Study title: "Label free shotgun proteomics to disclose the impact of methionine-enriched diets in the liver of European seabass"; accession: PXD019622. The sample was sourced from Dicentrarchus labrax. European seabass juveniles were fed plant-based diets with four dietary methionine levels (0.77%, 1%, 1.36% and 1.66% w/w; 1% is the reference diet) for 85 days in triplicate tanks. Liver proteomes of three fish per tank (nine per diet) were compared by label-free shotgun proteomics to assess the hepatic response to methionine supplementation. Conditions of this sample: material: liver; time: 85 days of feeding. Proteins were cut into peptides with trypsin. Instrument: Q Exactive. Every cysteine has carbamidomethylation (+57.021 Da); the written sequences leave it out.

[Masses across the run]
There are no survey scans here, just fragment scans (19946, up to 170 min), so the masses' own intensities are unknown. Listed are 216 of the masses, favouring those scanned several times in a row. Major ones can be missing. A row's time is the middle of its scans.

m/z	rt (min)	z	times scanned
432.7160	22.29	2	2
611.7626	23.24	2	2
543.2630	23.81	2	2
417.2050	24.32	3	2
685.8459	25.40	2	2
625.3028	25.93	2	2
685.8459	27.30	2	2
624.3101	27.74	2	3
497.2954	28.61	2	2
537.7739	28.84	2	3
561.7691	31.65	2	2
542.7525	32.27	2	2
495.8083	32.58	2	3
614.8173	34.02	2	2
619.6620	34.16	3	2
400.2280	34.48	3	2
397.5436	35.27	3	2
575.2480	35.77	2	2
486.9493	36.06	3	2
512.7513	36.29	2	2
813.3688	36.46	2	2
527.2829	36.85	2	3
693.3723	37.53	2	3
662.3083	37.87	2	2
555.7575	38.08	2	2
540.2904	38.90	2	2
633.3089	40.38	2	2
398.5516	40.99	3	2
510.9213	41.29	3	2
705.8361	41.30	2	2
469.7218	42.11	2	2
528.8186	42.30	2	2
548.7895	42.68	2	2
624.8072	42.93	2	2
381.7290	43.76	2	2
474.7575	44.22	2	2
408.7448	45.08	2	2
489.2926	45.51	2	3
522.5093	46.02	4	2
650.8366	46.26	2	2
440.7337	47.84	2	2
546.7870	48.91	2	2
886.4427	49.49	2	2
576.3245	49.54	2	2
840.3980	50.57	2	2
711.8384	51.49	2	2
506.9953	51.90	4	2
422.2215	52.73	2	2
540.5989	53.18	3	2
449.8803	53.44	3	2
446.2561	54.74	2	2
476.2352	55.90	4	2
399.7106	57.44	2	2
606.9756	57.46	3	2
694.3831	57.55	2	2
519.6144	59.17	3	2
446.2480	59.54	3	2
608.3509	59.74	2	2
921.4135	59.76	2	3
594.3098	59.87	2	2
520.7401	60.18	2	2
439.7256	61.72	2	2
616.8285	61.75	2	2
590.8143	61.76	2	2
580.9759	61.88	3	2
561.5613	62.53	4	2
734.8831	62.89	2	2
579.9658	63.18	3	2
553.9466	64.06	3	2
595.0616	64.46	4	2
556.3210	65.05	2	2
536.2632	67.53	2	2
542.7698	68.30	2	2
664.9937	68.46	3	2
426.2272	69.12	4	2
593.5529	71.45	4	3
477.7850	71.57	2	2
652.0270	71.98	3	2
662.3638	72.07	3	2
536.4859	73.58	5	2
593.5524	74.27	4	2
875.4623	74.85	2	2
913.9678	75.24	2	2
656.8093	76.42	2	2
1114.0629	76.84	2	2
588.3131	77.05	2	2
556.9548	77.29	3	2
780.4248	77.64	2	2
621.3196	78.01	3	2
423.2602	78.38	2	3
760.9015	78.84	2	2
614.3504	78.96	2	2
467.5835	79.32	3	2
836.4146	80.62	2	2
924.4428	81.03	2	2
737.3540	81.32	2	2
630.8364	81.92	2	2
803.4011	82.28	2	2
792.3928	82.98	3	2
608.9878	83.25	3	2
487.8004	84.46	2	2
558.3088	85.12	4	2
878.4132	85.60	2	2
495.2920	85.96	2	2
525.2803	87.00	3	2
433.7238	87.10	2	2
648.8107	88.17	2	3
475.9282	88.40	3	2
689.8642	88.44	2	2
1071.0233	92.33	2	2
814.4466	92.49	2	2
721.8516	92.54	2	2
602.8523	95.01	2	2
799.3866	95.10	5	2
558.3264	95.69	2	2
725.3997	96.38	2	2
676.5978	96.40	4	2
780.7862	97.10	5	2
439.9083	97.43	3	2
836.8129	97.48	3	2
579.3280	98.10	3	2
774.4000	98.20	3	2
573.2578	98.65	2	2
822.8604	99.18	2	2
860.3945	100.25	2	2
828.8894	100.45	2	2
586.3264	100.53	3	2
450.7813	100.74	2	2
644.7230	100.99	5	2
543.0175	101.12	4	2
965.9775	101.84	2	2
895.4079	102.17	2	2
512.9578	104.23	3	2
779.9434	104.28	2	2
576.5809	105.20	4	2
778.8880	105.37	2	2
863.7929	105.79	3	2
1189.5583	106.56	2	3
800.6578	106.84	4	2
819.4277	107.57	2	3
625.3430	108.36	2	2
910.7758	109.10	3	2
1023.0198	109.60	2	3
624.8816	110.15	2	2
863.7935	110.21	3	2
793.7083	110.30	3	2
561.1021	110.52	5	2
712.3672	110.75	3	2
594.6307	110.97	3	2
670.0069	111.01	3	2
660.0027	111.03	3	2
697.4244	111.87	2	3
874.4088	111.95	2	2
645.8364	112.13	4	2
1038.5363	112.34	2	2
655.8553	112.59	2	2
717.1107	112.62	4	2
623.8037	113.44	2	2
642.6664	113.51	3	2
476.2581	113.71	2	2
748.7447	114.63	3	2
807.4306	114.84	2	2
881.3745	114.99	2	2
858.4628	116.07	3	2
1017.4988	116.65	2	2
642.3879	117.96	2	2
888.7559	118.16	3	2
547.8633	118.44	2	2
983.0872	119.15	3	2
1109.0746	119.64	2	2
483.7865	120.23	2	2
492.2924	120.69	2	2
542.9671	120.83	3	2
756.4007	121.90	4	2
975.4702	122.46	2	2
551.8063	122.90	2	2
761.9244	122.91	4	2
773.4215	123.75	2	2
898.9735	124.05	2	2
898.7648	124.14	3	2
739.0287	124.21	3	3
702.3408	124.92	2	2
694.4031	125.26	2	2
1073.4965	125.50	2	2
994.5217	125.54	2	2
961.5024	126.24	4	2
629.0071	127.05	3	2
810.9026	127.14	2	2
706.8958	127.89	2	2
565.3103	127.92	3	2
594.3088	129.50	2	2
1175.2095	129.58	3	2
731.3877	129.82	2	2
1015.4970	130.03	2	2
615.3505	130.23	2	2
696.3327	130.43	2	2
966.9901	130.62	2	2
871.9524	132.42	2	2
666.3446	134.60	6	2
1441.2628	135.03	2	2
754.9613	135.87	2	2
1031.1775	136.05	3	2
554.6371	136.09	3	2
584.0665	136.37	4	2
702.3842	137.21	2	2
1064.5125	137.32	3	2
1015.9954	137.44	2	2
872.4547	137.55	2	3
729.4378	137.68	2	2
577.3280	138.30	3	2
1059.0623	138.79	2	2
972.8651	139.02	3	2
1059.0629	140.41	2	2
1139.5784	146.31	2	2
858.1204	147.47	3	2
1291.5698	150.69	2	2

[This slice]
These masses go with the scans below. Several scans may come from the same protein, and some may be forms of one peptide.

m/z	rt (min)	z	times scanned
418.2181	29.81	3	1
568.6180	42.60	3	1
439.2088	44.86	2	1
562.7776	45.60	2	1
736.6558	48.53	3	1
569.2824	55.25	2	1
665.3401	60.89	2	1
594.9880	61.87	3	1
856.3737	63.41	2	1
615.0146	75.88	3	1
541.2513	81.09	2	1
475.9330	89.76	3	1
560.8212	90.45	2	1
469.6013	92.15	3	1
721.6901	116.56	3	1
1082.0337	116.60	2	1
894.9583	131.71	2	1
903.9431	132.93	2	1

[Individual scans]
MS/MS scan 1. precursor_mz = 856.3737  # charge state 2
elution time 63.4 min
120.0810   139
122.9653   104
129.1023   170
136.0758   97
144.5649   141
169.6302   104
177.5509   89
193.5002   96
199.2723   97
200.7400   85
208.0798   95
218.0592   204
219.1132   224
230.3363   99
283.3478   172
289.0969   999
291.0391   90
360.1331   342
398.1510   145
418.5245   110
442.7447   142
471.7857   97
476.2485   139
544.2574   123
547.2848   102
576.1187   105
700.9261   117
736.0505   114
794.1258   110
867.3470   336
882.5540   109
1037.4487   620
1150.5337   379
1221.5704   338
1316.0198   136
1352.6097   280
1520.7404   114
Likeliest peptide: CGAAMALGICCAGTGNK 99%
Protein: 26S proteasome non-ATPase regulatory subunit 1 (psmd1, A0A8P4KFW8)
Peak assignments:
476.2485 → y5
547.2848 → y6
867.3470 → y8
1037.4487 → y10
1150.5337 → y11
1221.5704 → y12
1352.6097 → y13
218.0592 → b2
289.0969 → b3
360.1331 → b4
129.1023 → y1-H2O

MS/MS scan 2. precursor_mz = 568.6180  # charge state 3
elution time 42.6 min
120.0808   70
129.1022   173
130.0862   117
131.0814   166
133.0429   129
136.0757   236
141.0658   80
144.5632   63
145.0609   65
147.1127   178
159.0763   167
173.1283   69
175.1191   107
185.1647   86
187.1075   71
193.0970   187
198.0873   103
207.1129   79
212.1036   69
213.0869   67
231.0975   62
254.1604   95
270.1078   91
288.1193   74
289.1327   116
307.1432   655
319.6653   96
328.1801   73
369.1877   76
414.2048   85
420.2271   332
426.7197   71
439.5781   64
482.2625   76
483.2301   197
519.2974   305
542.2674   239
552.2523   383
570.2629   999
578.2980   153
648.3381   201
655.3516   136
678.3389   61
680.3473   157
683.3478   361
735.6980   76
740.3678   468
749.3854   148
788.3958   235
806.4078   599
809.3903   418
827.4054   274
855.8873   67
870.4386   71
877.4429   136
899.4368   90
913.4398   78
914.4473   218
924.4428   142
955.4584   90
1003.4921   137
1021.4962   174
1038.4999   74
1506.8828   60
Likeliest peptide: RPDNSLGSAGTEVLCK 99%
Protein: Methionine-R-sulfoxide reductase B2, mitochondrial (armc3, A0A8C4NMI6)
Peak assignments:
147.1127 → y1
307.1432 → y2
420.2271 → y3
519.2974 → y4
648.3381 → y5
749.3854 → y6
806.4078 → y7
877.4429 → y8
1021.4962 → y10
254.1604 → b2
369.1877 → b3
483.2301 → b4
570.2629 → b5
683.3478 → b6
740.3678 → b7
827.4054 → b8
414.2048 → b8^2
955.4584 → b10
129.1022 → y1-H2O
130.0862 → y1-NH3
289.1327 → y2-H2O
788.3958 → y7-H2O
1003.4921 → y10-H2O
552.2523 → b5-H2O
809.3903 → b8-H2O
1038.4999 → b11-H2O
542.2674 → a5
655.3516 → a6
131.0814 → internal SA-CO
141.0658 → internal SA-H2O
145.0609 → internal GS
159.0763 → internal SA
213.0869 → internal PD
231.0975 → internal TE
270.1078 → internal GTE-H2O
288.1193 → internal GTE
133.0429 → imm(C(cam))

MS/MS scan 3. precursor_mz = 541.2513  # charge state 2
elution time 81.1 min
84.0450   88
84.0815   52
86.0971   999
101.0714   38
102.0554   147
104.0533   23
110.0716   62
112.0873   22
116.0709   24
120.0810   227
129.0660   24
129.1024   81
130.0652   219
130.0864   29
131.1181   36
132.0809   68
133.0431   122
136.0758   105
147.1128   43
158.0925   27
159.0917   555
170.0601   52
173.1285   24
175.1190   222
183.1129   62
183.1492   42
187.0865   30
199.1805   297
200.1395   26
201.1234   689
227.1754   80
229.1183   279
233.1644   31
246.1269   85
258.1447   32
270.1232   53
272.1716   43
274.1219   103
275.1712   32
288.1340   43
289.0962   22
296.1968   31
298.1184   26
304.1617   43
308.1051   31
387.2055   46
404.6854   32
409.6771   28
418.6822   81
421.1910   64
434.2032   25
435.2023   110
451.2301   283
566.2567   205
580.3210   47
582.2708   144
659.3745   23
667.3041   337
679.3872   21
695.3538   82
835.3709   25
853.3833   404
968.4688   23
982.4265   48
Likeliest peptide: VEWTDFER 99%
Protein: Hemoglobin, beta embryonic 1.3 (LOC127357134, A0A1L6V015) (or a close relative)
Peak assignments:
175.1190 → y1
304.1617 → y2
451.2301 → y3
566.2567 → y4
667.3041 → y5
853.3833 → y6
982.4265 → y7
229.1183 → b2
158.0925 → y1-NH3
434.2032 → y3-NH3
835.3709 → y6-H2O
418.6822 → y6-NH3^2
201.1234 → a2
387.2055 → a3
270.1232 → internal WT-H2O
288.1340 → internal WT
84.0450 → imm(E-H2O)
102.0554 → imm(E)
112.0873 → imm(R-NH3)
120.0810 → imm(F)
159.0917 → imm(W)

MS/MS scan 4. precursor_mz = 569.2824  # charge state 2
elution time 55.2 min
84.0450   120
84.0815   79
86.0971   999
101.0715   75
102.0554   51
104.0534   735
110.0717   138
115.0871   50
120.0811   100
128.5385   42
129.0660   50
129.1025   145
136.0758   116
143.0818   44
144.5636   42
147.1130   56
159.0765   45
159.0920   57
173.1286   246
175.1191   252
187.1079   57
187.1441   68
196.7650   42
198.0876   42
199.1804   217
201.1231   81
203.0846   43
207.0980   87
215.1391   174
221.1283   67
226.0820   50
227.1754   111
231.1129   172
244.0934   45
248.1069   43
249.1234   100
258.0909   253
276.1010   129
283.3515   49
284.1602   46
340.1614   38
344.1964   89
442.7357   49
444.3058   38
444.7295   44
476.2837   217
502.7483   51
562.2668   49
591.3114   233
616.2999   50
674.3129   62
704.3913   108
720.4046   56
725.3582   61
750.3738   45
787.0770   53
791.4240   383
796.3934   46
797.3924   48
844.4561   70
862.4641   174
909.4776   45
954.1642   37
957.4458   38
Likeliest peptide: GSMASLDSTLR 99%
Protein: Catenin (cadherin-associated protein), delta 1 (A0A8C4H626)
Peak assignments:
175.1191 → y1
476.2837 → y4
591.3114 → y5
704.3913 → y6
791.4240 → y7
862.4641 → y8
276.1010 → b3
844.4561 → y8-H2O
258.0909 → b3-H2O
248.1069 → a3
159.0765 → internal AS
173.1286 → internal SL-CO
187.1441 → internal TL-CO
201.1231 → internal SL
203.0846 → internal MA
215.1391 → internal TL
86.0971 → imm(L/I)
104.0534 → imm(M)

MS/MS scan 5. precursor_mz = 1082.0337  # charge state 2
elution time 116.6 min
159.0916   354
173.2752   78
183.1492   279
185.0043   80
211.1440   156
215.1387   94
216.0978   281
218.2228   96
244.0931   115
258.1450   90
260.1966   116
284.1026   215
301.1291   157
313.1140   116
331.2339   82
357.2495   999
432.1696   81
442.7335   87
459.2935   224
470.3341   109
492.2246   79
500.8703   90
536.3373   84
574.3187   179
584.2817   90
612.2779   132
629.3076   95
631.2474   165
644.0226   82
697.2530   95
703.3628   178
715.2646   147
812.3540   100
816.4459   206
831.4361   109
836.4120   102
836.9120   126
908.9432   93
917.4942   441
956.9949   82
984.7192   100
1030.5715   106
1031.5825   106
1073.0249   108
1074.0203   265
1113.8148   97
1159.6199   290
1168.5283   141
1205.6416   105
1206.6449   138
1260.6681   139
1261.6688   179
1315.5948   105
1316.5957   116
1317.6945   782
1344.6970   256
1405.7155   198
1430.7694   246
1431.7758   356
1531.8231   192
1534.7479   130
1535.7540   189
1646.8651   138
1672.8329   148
Likeliest peptide: QSLYHEAENLFSNCIPLK 98%
Protein: Proteasome activator complex subunit 2 (psme2, A0A8P4K118)
Peak assignments:
260.1966 → y2
357.2495 → y3
470.3341 → y4
831.4361 → y7
1205.6416 → y10
1405.7155 → y12
703.3628 → y12^2
1534.7479 → y13
836.4120 → y14^2
216.0978 → b2
629.3076 → b5
908.9432 → y15-H2O^2
612.2779 → b5-NH3
812.3540 → b7-NH3
1168.5283 → b10-NH3
584.2817 → b10-H2O^2
1315.5948 → b11-NH3
1073.0249 → precursor-H2O^2
836.9120 → y14^2 13C
1206.6449 → y10 13C
1316.5957 → b11-NH3 13C
1535.7540 → y13 13C
Looks chimeric with: WNTDNTLGTEITLEDQLAK, charge 2, m/z 1081.53; its peaks: b2 301.1291, y3 331.2339, y4 459.2935, y5 574.3187, b5 631.2474, y7 816.4459, y8 917.4942, y9 1030.5715, y10 1159.6199, y11 1260.6681, y12 1317.6945, y13 1430.7694, y14 1531.8231

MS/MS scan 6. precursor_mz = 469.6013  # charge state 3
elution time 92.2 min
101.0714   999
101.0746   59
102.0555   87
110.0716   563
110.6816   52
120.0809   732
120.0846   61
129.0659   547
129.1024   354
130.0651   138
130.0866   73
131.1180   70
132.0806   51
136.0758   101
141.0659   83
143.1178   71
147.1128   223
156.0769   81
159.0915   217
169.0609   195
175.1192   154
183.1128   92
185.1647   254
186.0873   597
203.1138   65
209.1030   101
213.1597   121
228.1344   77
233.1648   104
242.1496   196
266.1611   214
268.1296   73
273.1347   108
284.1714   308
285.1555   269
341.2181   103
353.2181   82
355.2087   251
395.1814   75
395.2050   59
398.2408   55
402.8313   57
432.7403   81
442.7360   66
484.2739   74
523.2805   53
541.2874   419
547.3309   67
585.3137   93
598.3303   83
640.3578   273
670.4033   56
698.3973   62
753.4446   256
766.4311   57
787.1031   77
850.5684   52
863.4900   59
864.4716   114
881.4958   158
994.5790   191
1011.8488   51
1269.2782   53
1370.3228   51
Likeliest peptide: GAGQVLQLVWAHK 99%
Protein: a variant or close relative of Catenin (cadherin-associated protein), delta 1 (A0A8C4H626)
Peak assignments:
147.1128 → y1
284.1714 → y2
355.2087 → y3
541.2874 → y4
640.3578 → y5
753.4446 → y6
881.4958 → y7
994.5790 → y8
547.3309 → y9^2
129.0659 → b2
186.0873 → b3
129.1024 → y1-H2O
130.0866 → y1-NH3
266.1611 → y2-H2O
523.2805 → y4-H2O
864.4716 → y7-NH3
432.7403 → y7-NH3^2
395.2050 → b5-H2O
101.0714 → a2
185.1647 → internal VL-CO
209.1030 → internal AH
213.1597 → internal VL
228.1344 → internal QV
242.1496 → internal LQ
285.1555 → internal GQV
341.2181 → internal QVL
395.1814 → internal WAH
398.2408 → internal GQVL
110.0716 → imm(H)
159.0915 → imm(W)

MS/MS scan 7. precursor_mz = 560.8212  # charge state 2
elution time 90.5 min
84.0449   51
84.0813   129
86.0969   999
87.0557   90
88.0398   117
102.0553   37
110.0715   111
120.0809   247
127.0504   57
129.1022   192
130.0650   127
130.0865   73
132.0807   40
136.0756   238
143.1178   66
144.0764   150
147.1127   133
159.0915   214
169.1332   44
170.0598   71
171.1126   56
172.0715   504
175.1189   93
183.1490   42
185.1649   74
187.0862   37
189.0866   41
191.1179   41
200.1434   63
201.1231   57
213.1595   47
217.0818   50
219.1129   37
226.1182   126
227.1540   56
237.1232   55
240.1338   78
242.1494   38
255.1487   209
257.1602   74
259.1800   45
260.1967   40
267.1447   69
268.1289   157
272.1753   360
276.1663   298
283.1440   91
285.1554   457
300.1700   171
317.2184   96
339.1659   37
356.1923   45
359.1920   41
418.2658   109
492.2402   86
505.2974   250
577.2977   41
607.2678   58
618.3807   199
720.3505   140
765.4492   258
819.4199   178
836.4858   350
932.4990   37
Likeliest peptide: none found

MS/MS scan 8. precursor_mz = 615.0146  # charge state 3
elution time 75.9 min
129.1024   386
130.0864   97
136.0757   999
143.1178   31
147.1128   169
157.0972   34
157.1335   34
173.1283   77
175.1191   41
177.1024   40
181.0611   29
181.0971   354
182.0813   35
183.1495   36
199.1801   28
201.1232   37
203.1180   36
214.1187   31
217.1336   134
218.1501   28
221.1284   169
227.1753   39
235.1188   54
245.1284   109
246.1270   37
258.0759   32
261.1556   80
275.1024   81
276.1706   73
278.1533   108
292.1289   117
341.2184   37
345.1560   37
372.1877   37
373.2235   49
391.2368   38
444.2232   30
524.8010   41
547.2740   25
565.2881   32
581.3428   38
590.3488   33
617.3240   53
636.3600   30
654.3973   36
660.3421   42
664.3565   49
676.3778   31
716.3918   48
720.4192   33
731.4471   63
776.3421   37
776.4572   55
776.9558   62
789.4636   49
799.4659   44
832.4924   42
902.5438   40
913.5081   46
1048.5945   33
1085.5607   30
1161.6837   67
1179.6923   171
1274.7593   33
Likeliest peptide: YQPFKPLHTGGIIIMK 99%
Protein: 26S proteasome non-ATPase regulatory subunit 1 (psmd1, A0A8P4KFW8)
Peak assignments:
147.1128 → y1
278.1533 → y2
391.2368 → y3
731.4471 → y7
832.4924 → y8
1179.6923 → y11
590.3488 → y11^2
654.3973 → y12^2
776.4572 → y14^2
292.1289 → b2
129.1024 → y1-H2O
130.0864 → y1-NH3
373.2235 → y3-H2O
1161.6837 → y11-H2O
581.3428 → y11-H2O^2
275.1024 → b2-NH3
199.1801 → internal II-CO
217.1336 → internal PF-CO
227.1753 → internal II
245.1284 → internal PF
276.1706 → internal FK
341.2184 → internal GGII
720.4192 → internal PFKPLH
136.0757 → imm(Y)
776.9558 → y14^2 13C

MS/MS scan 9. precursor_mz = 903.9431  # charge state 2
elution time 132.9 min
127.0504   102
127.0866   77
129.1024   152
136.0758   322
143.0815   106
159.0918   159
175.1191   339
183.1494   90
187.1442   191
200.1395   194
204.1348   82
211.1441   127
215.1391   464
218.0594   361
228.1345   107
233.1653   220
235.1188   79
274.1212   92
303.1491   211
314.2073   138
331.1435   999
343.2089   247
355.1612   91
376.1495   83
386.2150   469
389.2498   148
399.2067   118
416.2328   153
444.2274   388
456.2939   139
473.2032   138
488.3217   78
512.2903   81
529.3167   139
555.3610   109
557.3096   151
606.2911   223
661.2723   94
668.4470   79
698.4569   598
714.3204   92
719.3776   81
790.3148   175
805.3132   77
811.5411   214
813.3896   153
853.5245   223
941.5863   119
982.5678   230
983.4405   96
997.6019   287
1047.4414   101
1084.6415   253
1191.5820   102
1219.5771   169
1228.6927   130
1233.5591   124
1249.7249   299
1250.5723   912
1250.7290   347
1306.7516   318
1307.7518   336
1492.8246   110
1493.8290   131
Likeliest peptide: CGILLPGDDFICLEGK 90%
Protein: Calcium-transporting ATPase (atp2b1a, A0A8C4IC83)
Peak assignments:
204.1348 → y2
606.2911 → y5
719.3776 → y6
1250.5723 → y11
218.0594 → b2
331.1435 → b3
444.2274 → b4
557.3096 → b5
129.1024 → y1-H2O
303.1491 → a3
416.2328 → a4
529.3167 → a5

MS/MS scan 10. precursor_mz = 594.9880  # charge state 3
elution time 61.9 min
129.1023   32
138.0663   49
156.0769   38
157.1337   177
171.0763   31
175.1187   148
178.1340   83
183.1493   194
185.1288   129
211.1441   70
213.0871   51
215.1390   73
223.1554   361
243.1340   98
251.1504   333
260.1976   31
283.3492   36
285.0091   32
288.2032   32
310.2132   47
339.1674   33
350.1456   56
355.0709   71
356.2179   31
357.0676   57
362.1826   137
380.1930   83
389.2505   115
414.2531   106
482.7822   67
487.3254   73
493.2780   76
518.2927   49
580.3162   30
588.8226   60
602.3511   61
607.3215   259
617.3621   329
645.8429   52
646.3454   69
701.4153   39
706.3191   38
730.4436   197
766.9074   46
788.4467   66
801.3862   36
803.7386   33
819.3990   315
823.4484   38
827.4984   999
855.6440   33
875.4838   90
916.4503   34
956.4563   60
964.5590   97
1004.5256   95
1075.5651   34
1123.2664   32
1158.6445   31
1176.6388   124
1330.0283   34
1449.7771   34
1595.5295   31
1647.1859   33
Likeliest peptide: HLEINPDHPIVETLR 99%
Protein: Heat shock protein 90, alpha (cytosolic), class B member 1 (A0A8C4IHT6)
Peak assignments:
175.1187 → y1
288.2032 → y2
389.2505 → y3
518.2927 → y4
617.3621 → y5
730.4436 → y6
827.4984 → y7
414.2531 → y7^2
964.5590 → y8
482.7822 → y8^2
1176.6388 → y10
588.8226 → y10^2
645.8429 → y11^2
766.9074 → y13^2
823.4484 → y14^2
251.1504 → b2
380.1930 → b3
493.2780 → b4
607.3215 → b5
819.3990 → b7
956.4563 → b8
362.1826 → b3-H2O
801.3862 → b7-H2O
223.1554 → a2
183.1493 → internal PI-CO
211.1441 → internal PI
213.0871 → internal PD
215.1390 → internal TL
243.1340 → internal LE
310.2132 → internal PIV
350.1456 → internal PDH
356.2179 → internal LEI
646.3454 → y11^2 13C

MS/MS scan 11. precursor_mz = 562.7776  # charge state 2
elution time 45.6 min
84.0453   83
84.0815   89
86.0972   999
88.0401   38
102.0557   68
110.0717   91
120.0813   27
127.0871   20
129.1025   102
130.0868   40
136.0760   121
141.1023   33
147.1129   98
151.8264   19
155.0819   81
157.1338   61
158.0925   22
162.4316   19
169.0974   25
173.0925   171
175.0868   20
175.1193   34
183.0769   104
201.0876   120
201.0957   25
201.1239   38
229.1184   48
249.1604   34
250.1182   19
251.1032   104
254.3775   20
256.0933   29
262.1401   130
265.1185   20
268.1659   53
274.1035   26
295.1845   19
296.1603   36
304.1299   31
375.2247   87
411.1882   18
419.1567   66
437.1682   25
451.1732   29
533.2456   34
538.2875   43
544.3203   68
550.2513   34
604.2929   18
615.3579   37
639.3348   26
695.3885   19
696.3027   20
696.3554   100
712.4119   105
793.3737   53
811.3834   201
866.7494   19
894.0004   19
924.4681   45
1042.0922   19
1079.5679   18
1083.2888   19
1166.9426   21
Likeliest peptide: EAIDGTYIDK 99%
Protein: Small ribosomal subunit protein uS17 (A0A8P4GBA0)
Peak assignments:
147.1129 → y1
262.1401 → y2
375.2247 → y3
538.2875 → y4
639.3348 → y5
696.3554 → y6
811.3834 → y7
924.4681 → y8
201.0876 → b2
129.1025 → y1-H2O
130.0868 → y1-NH3
793.3737 → y7-H2O
183.0769 → b2-H2O
296.1603 → b3-H2O
411.1882 → b4-H2O
102.0557 → a1
173.0925 → a2
201.1239 → internal ID-CO
229.1184 → internal ID
256.0933 → internal DGT-H2O
265.1185 → internal TY
274.1035 → internal DGT
437.1682 → internal DGTY
84.0453 → imm(E-H2O)
84.0815 → imm(K-NH3)
86.0972 → imm(L/I)
88.0401 → imm(D)
136.0760 → imm(Y)

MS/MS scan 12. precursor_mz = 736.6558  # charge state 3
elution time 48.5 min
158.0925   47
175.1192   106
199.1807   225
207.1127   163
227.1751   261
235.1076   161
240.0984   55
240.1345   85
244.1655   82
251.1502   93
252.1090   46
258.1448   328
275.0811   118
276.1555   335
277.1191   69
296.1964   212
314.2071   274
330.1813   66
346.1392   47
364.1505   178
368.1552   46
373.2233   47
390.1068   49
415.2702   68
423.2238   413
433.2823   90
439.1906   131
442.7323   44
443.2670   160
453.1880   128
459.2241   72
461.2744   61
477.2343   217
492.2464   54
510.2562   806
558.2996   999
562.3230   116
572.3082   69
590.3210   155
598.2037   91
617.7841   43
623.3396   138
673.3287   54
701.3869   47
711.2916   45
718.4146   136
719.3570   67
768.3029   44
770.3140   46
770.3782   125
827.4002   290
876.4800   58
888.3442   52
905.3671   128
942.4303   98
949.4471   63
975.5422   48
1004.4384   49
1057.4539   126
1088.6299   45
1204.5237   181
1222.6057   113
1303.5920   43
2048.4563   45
Likeliest peptide: NCDAHLGHVFDDGPDPTGQR 99%
Protein: Methionine-R-sulfoxide reductase B2, mitochondrial (armc3, A0A8C4NMI6)
Peak assignments:
175.1192 → y1
558.2996 → y5
673.3287 → y6
770.3782 → y7
827.4002 → y8
942.4303 → y9
1057.4539 → y10
1204.5237 → y11
1303.5920 → y12
275.0811 → b2
390.1068 → b3
598.2037 → b5
711.2916 → b6
768.3029 → b7
905.3671 → b8
453.1880 → b8^2
1004.4384 → b9
158.0925 → y1-NH3
888.3442 → b8-NH3
Looks chimeric with: EQQIVIQSSGGLSK, charge 2, m/z 737.40; its peaks: y5 461.2744, y9 876.4800, y10 975.5422, y11 1088.6299

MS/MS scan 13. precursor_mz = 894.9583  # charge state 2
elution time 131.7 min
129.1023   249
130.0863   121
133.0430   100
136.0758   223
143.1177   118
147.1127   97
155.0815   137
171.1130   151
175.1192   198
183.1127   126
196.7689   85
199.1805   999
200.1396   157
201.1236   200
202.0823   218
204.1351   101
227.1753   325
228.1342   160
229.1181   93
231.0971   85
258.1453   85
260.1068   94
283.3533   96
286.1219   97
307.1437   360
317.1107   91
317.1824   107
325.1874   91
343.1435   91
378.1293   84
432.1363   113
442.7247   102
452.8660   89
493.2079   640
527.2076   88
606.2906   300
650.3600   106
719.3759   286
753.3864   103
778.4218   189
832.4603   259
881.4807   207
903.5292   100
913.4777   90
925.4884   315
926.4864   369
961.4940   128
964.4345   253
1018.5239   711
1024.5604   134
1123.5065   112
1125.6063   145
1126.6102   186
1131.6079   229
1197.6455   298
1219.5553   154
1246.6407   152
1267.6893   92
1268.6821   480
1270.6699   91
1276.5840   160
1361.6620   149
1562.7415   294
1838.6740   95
Likeliest peptide: LISNDDLGELLLGECK 99%
Protein: Tetratricopeptide repeat protein 7B (A0A8C4I9M7)
Peak assignments:
147.1127 → y1
307.1437 → y2
493.2079 → y4
606.2906 → y5
719.3759 → y6
832.4603 → y7
961.4940 → y8
1018.5239 → y9
1131.6079 → y10
1246.6407 → y11
1361.6620 → y12
1562.7415 → y14
227.1753 → b2
129.1023 → y1-H2O
130.0863 → y1-NH3
199.1805 → a2
143.1177 → internal LG-CO
171.1130 → internal LG
183.1127 → internal IS-H2O
201.1236 → internal IS
202.0823 → internal SN
229.1181 → internal DL
317.1107 → internal SND
432.1363 → internal SNDD
133.0430 → imm(C(cam))

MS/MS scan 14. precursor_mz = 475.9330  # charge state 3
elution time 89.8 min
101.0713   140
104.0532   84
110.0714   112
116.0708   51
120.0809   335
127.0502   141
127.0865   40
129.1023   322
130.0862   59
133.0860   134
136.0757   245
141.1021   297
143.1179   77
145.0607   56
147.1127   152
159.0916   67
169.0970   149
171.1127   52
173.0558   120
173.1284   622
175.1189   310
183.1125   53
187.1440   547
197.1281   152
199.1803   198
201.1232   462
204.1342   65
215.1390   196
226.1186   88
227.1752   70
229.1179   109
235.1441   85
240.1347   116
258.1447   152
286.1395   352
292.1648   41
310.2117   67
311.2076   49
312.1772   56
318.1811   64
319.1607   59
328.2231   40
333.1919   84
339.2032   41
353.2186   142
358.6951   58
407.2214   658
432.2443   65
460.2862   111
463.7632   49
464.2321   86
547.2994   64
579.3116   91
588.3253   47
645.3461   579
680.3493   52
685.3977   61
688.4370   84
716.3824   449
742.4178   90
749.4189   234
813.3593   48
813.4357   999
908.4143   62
Likeliest peptide: GDLITLPAGIYHR 99%
Protein: Acireductone dioxygenase (ADI1, A0A8C4EKU5)
Peak assignments:
175.1189 → y1
312.1772 → y2
588.3253 → y4
645.3461 → y5
716.3824 → y6
358.6951 → y6^2
813.4357 → y7
407.2214 → y7^2
463.7632 → y8^2
173.0558 → b2
286.1395 → b3
145.0607 → a2
258.1447 → a3
226.1186 → internal PAG
310.2117 → internal LIT-H2O
328.2231 → internal LIT
339.2032 → internal LPAG
110.0714 → imm(H)
136.0757 → imm(Y)

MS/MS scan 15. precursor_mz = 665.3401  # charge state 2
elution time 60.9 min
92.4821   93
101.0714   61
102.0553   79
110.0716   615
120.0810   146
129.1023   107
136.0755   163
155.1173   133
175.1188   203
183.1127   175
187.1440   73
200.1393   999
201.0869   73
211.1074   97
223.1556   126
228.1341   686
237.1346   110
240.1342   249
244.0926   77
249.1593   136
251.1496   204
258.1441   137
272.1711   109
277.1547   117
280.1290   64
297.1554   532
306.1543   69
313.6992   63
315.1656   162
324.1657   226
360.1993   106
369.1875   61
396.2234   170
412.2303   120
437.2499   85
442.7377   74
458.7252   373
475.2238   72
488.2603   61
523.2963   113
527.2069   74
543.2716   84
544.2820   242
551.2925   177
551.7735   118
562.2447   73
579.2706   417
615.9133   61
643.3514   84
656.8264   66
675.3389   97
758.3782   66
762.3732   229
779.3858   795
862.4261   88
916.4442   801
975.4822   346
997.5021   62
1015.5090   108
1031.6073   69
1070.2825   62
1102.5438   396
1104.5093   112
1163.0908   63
Likeliest peptide: NISVHLSPCFR 99%
Protein: Small ribosomal subunit protein uS17 (A0A8P4GBA0)
Peak assignments:
175.1188 → y1
579.2706 → y4
779.3858 → y6
916.4442 → y7
458.7252 → y7^2
1015.5090 → y8
1102.5438 → y9
551.7735 → y9^2
228.1341 → b2
315.1656 → b3
551.2925 → b5
562.2447 → y4-NH3
997.5021 → y8-H2O
211.1074 → b2-NH3
297.1554 → b3-H2O
396.2234 → b4-H2O
200.1393 → a2
523.2963 → a5
656.8264 → precursor-NH3^2
223.1556 → internal HL-CO
237.1346 → internal VH
251.1496 → internal HL
306.1543 → internal SVH-H2O
324.1657 → internal SVH
437.2499 → internal ISVH
110.0716 → imm(H)
120.0810 → imm(F)

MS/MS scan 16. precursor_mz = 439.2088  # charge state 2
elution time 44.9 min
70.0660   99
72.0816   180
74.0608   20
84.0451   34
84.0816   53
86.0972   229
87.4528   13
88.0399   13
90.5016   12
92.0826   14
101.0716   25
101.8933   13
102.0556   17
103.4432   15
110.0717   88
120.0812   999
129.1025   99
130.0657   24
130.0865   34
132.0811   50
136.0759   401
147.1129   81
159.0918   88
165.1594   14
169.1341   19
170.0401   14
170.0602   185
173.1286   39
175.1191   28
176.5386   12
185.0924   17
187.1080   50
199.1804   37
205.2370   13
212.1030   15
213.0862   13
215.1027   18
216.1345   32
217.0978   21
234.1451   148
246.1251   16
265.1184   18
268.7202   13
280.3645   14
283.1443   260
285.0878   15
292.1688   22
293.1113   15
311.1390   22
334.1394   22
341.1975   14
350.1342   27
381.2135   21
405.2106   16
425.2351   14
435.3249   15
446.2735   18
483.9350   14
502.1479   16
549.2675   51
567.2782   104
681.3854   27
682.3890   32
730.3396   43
Likeliest peptide: FYEGFSK 99%
Protein: Heat shock protein 90, alpha (cytosolic), class B member 1 (A0A8C4IHT6)
Peak assignments:
147.1129 → y1
234.1451 → y2
381.2135 → y3
567.2782 → y5
730.3396 → y6
311.1390 → b2
129.1025 → y1-H2O
130.0865 → y1-NH3
216.1345 → y2-H2O
549.2675 → y5-H2O
283.1443 → a2
265.1184 → internal YE-CO
293.1113 → internal YE
334.1394 → internal EGF
350.1342 → internal YEG
84.0451 → imm(E-H2O)
84.0816 → imm(K-NH3)
102.0556 → imm(E)
120.0812 → imm(F)
136.0759 → imm(Y)

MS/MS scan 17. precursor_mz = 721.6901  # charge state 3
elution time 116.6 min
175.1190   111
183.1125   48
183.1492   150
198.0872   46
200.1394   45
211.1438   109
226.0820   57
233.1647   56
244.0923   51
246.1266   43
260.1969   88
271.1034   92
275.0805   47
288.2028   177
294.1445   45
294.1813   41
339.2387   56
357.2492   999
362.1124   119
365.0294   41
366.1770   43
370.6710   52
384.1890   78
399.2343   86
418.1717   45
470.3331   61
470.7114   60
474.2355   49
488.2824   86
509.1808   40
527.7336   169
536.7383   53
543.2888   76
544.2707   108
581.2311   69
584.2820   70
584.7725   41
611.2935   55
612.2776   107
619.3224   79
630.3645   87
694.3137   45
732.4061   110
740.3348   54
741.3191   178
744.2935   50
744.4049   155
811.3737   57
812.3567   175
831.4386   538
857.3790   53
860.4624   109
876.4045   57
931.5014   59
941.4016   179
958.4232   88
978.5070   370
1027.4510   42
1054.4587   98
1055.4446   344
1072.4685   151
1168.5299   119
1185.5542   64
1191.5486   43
The same neutral mass as scan 5, at another charge and at about the same time. Recurring here: that scan's y2, y3, y4 and y7.
Likeliest peptide: QSLYHEAENLFSNCIPLK 99%
Protein: Proteasome activator complex subunit 2 (psme2, A0A8P4K118)
Peak assignments:
260.1969 → y2
357.2492 → y3
470.3331 → y4
630.3645 → y5
744.4049 → y6
831.4386 → y7
978.5070 → y8
958.4232 → b8
1072.4685 → b9
536.7383 → b9^2
1185.5542 → b10
339.2387 → y3-H2O
198.0872 → b2-H2O
474.2355 → b4-H2O
611.2935 → b5-H2O
612.2776 → b5-NH3
740.3348 → b6-H2O
741.3191 → b6-NH3
370.6710 → b6-H2O^2
811.3737 → b7-H2O
812.3567 → b7-NH3
941.4016 → b8-NH3
470.7114 → b8-H2O^2
1054.4587 → b9-H2O
1055.4446 → b9-NH3
527.7336 → b9-H2O^2
1168.5299 → b10-NH3
584.7725 → b10-NH3^2
183.1492 → internal IP-CO
211.1438 → internal IP
226.0820 → internal EN-H2O
244.0923 → internal EN
275.0805 → internal NC
362.1124 → internal SNC
509.1808 → internal FSNC

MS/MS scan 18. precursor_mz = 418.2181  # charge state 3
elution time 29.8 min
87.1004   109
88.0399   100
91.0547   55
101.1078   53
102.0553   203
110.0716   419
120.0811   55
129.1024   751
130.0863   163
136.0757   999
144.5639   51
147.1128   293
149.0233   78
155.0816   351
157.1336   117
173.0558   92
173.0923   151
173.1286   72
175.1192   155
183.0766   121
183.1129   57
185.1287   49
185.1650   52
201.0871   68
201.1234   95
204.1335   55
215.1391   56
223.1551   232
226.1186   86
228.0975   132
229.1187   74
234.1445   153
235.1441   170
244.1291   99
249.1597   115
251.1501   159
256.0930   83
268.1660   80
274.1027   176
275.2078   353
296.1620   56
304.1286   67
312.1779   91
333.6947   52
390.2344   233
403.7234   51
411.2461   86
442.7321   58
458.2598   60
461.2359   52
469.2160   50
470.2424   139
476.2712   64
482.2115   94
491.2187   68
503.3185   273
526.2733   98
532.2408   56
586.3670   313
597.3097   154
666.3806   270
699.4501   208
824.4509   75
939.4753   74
Against scan 11, this peptide measures about 128.09 Da heavier. The peaks in common include scan 11's b2 and y1. Shifted by that mass: that scan's y2 to 390.2344 (y3 here), y3 to 503.3185 (y4 here), y4 to 666.3806 (y5 here), y6 to 824.4509 (y7 here), y7 to 939.4753 (y8 here).
Likeliest peptide: EAIDGTYIDKK 99%
Protein: Small ribosomal subunit protein uS17 (A0A8P4GBA0)
Peak assignments:
147.1128 → y1
275.2078 → y2
390.2344 → y3
503.3185 → y4
666.3806 → y5
333.6947 → y5^2
824.4509 → y7
939.4753 → y8
470.2424 → y8^2
201.0871 → b2
129.1024 → y1-H2O
130.0863 → y1-NH3
403.7234 → y7-H2O^2
461.2359 → y8-H2O^2
183.0766 → b2-H2O
296.1620 → b3-H2O
102.0553 → a1
173.0923 → a2
256.0930 → internal DGT-H2O
274.1027 → internal DGT
88.0399 → imm(D)
101.1078 → imm(K)
136.0757 → imm(Y)

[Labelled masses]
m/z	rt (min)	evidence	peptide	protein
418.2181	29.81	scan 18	EAIDGTYIDKK	Small ribosomal subunit protein uS17 (A0A8P4GBA0)
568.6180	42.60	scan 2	RPDNSLGSAGTEVLCK	armc3
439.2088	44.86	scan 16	FYEGFSK	Heat shock protein 90, alpha (cytosolic), class B member 1 (A0A8C4IHT6)
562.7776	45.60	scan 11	EAIDGTYIDK	Small ribosomal subunit protein uS17 (A0A8P4GBA0)
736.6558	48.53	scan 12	NCDAHLGHVFDDGPDPTGQR	armc3
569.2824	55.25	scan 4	GSMASLDSTLR	Catenin (cadherin-associated protein), delta 1 (A0A8C4H626)
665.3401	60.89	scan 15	NISVHLSPCFR	Small ribosomal subunit protein uS17 (A0A8P4GBA0)
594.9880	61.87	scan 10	HLEINPDHPIVETLR	Heat shock protein 90, alpha (cytosolic), class B member 1 (A0A8C4IHT6)
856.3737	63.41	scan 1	CGAAMALGICCAGTGNK	psmd1
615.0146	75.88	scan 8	YQPFKPLHTGGIIIMK	psmd1
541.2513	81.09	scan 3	VEWTDFER	Hemoglobin, beta embryonic 1.3 (A0A1L6V015) (or a close relative)
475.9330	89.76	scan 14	GDLITLPAGIYHR	ADI1
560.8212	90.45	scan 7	not assigned	-
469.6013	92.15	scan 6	GAGQVLQLVWAHK	a variant or close relative of Catenin (cadherin-associated protein), delta 1 (A0A8C4H626)
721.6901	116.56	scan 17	QSLYHEAENLFSNCIPLK	psme2
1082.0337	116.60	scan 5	QSLYHEAENLFSNCIPLK	psme2
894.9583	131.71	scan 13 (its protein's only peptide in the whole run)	LISNDDLGELLLGECK	Tetratricopeptide repeat protein 7B (A0A8C4I9M7) (rests on one peptide)
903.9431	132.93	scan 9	CGILLPGDDFICLEGK	atp2b1a

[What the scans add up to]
- Scans 1 and 8: 2 peptides of 26S proteasome non-ATPase regulatory subunit 1 (psmd1, A0A8P4KFW8). These scans cover residues 651-667 and 924-939 of its 977 residues.
- Scans 2 and 12: 2 peptides of Methionine-R-sulfoxide reductase B2, mitochondrial (armc3, A0A8C4NMI6). These scans cover residues 900-935 of its 959 residues.
- Scans 4 and 6: 2 peptides of Catenin (cadherin-associated protein), delta 1 (A0A8C4H626) or of its close relatives.
- Scans 10 and 16: 2 peptides of Heat shock protein 90, alpha (cytosolic), class B member 1 (A0A8C4IHT6). These scans cover residues 427-433 and 623-637 of its 760 residues.
- Scans 11, 15 and 18: 3 peptides of Small ribosomal subunit protein uS17 (A0A8P4GBA0). These scans cover residues 52-62 and 111-121 of its 166 residues.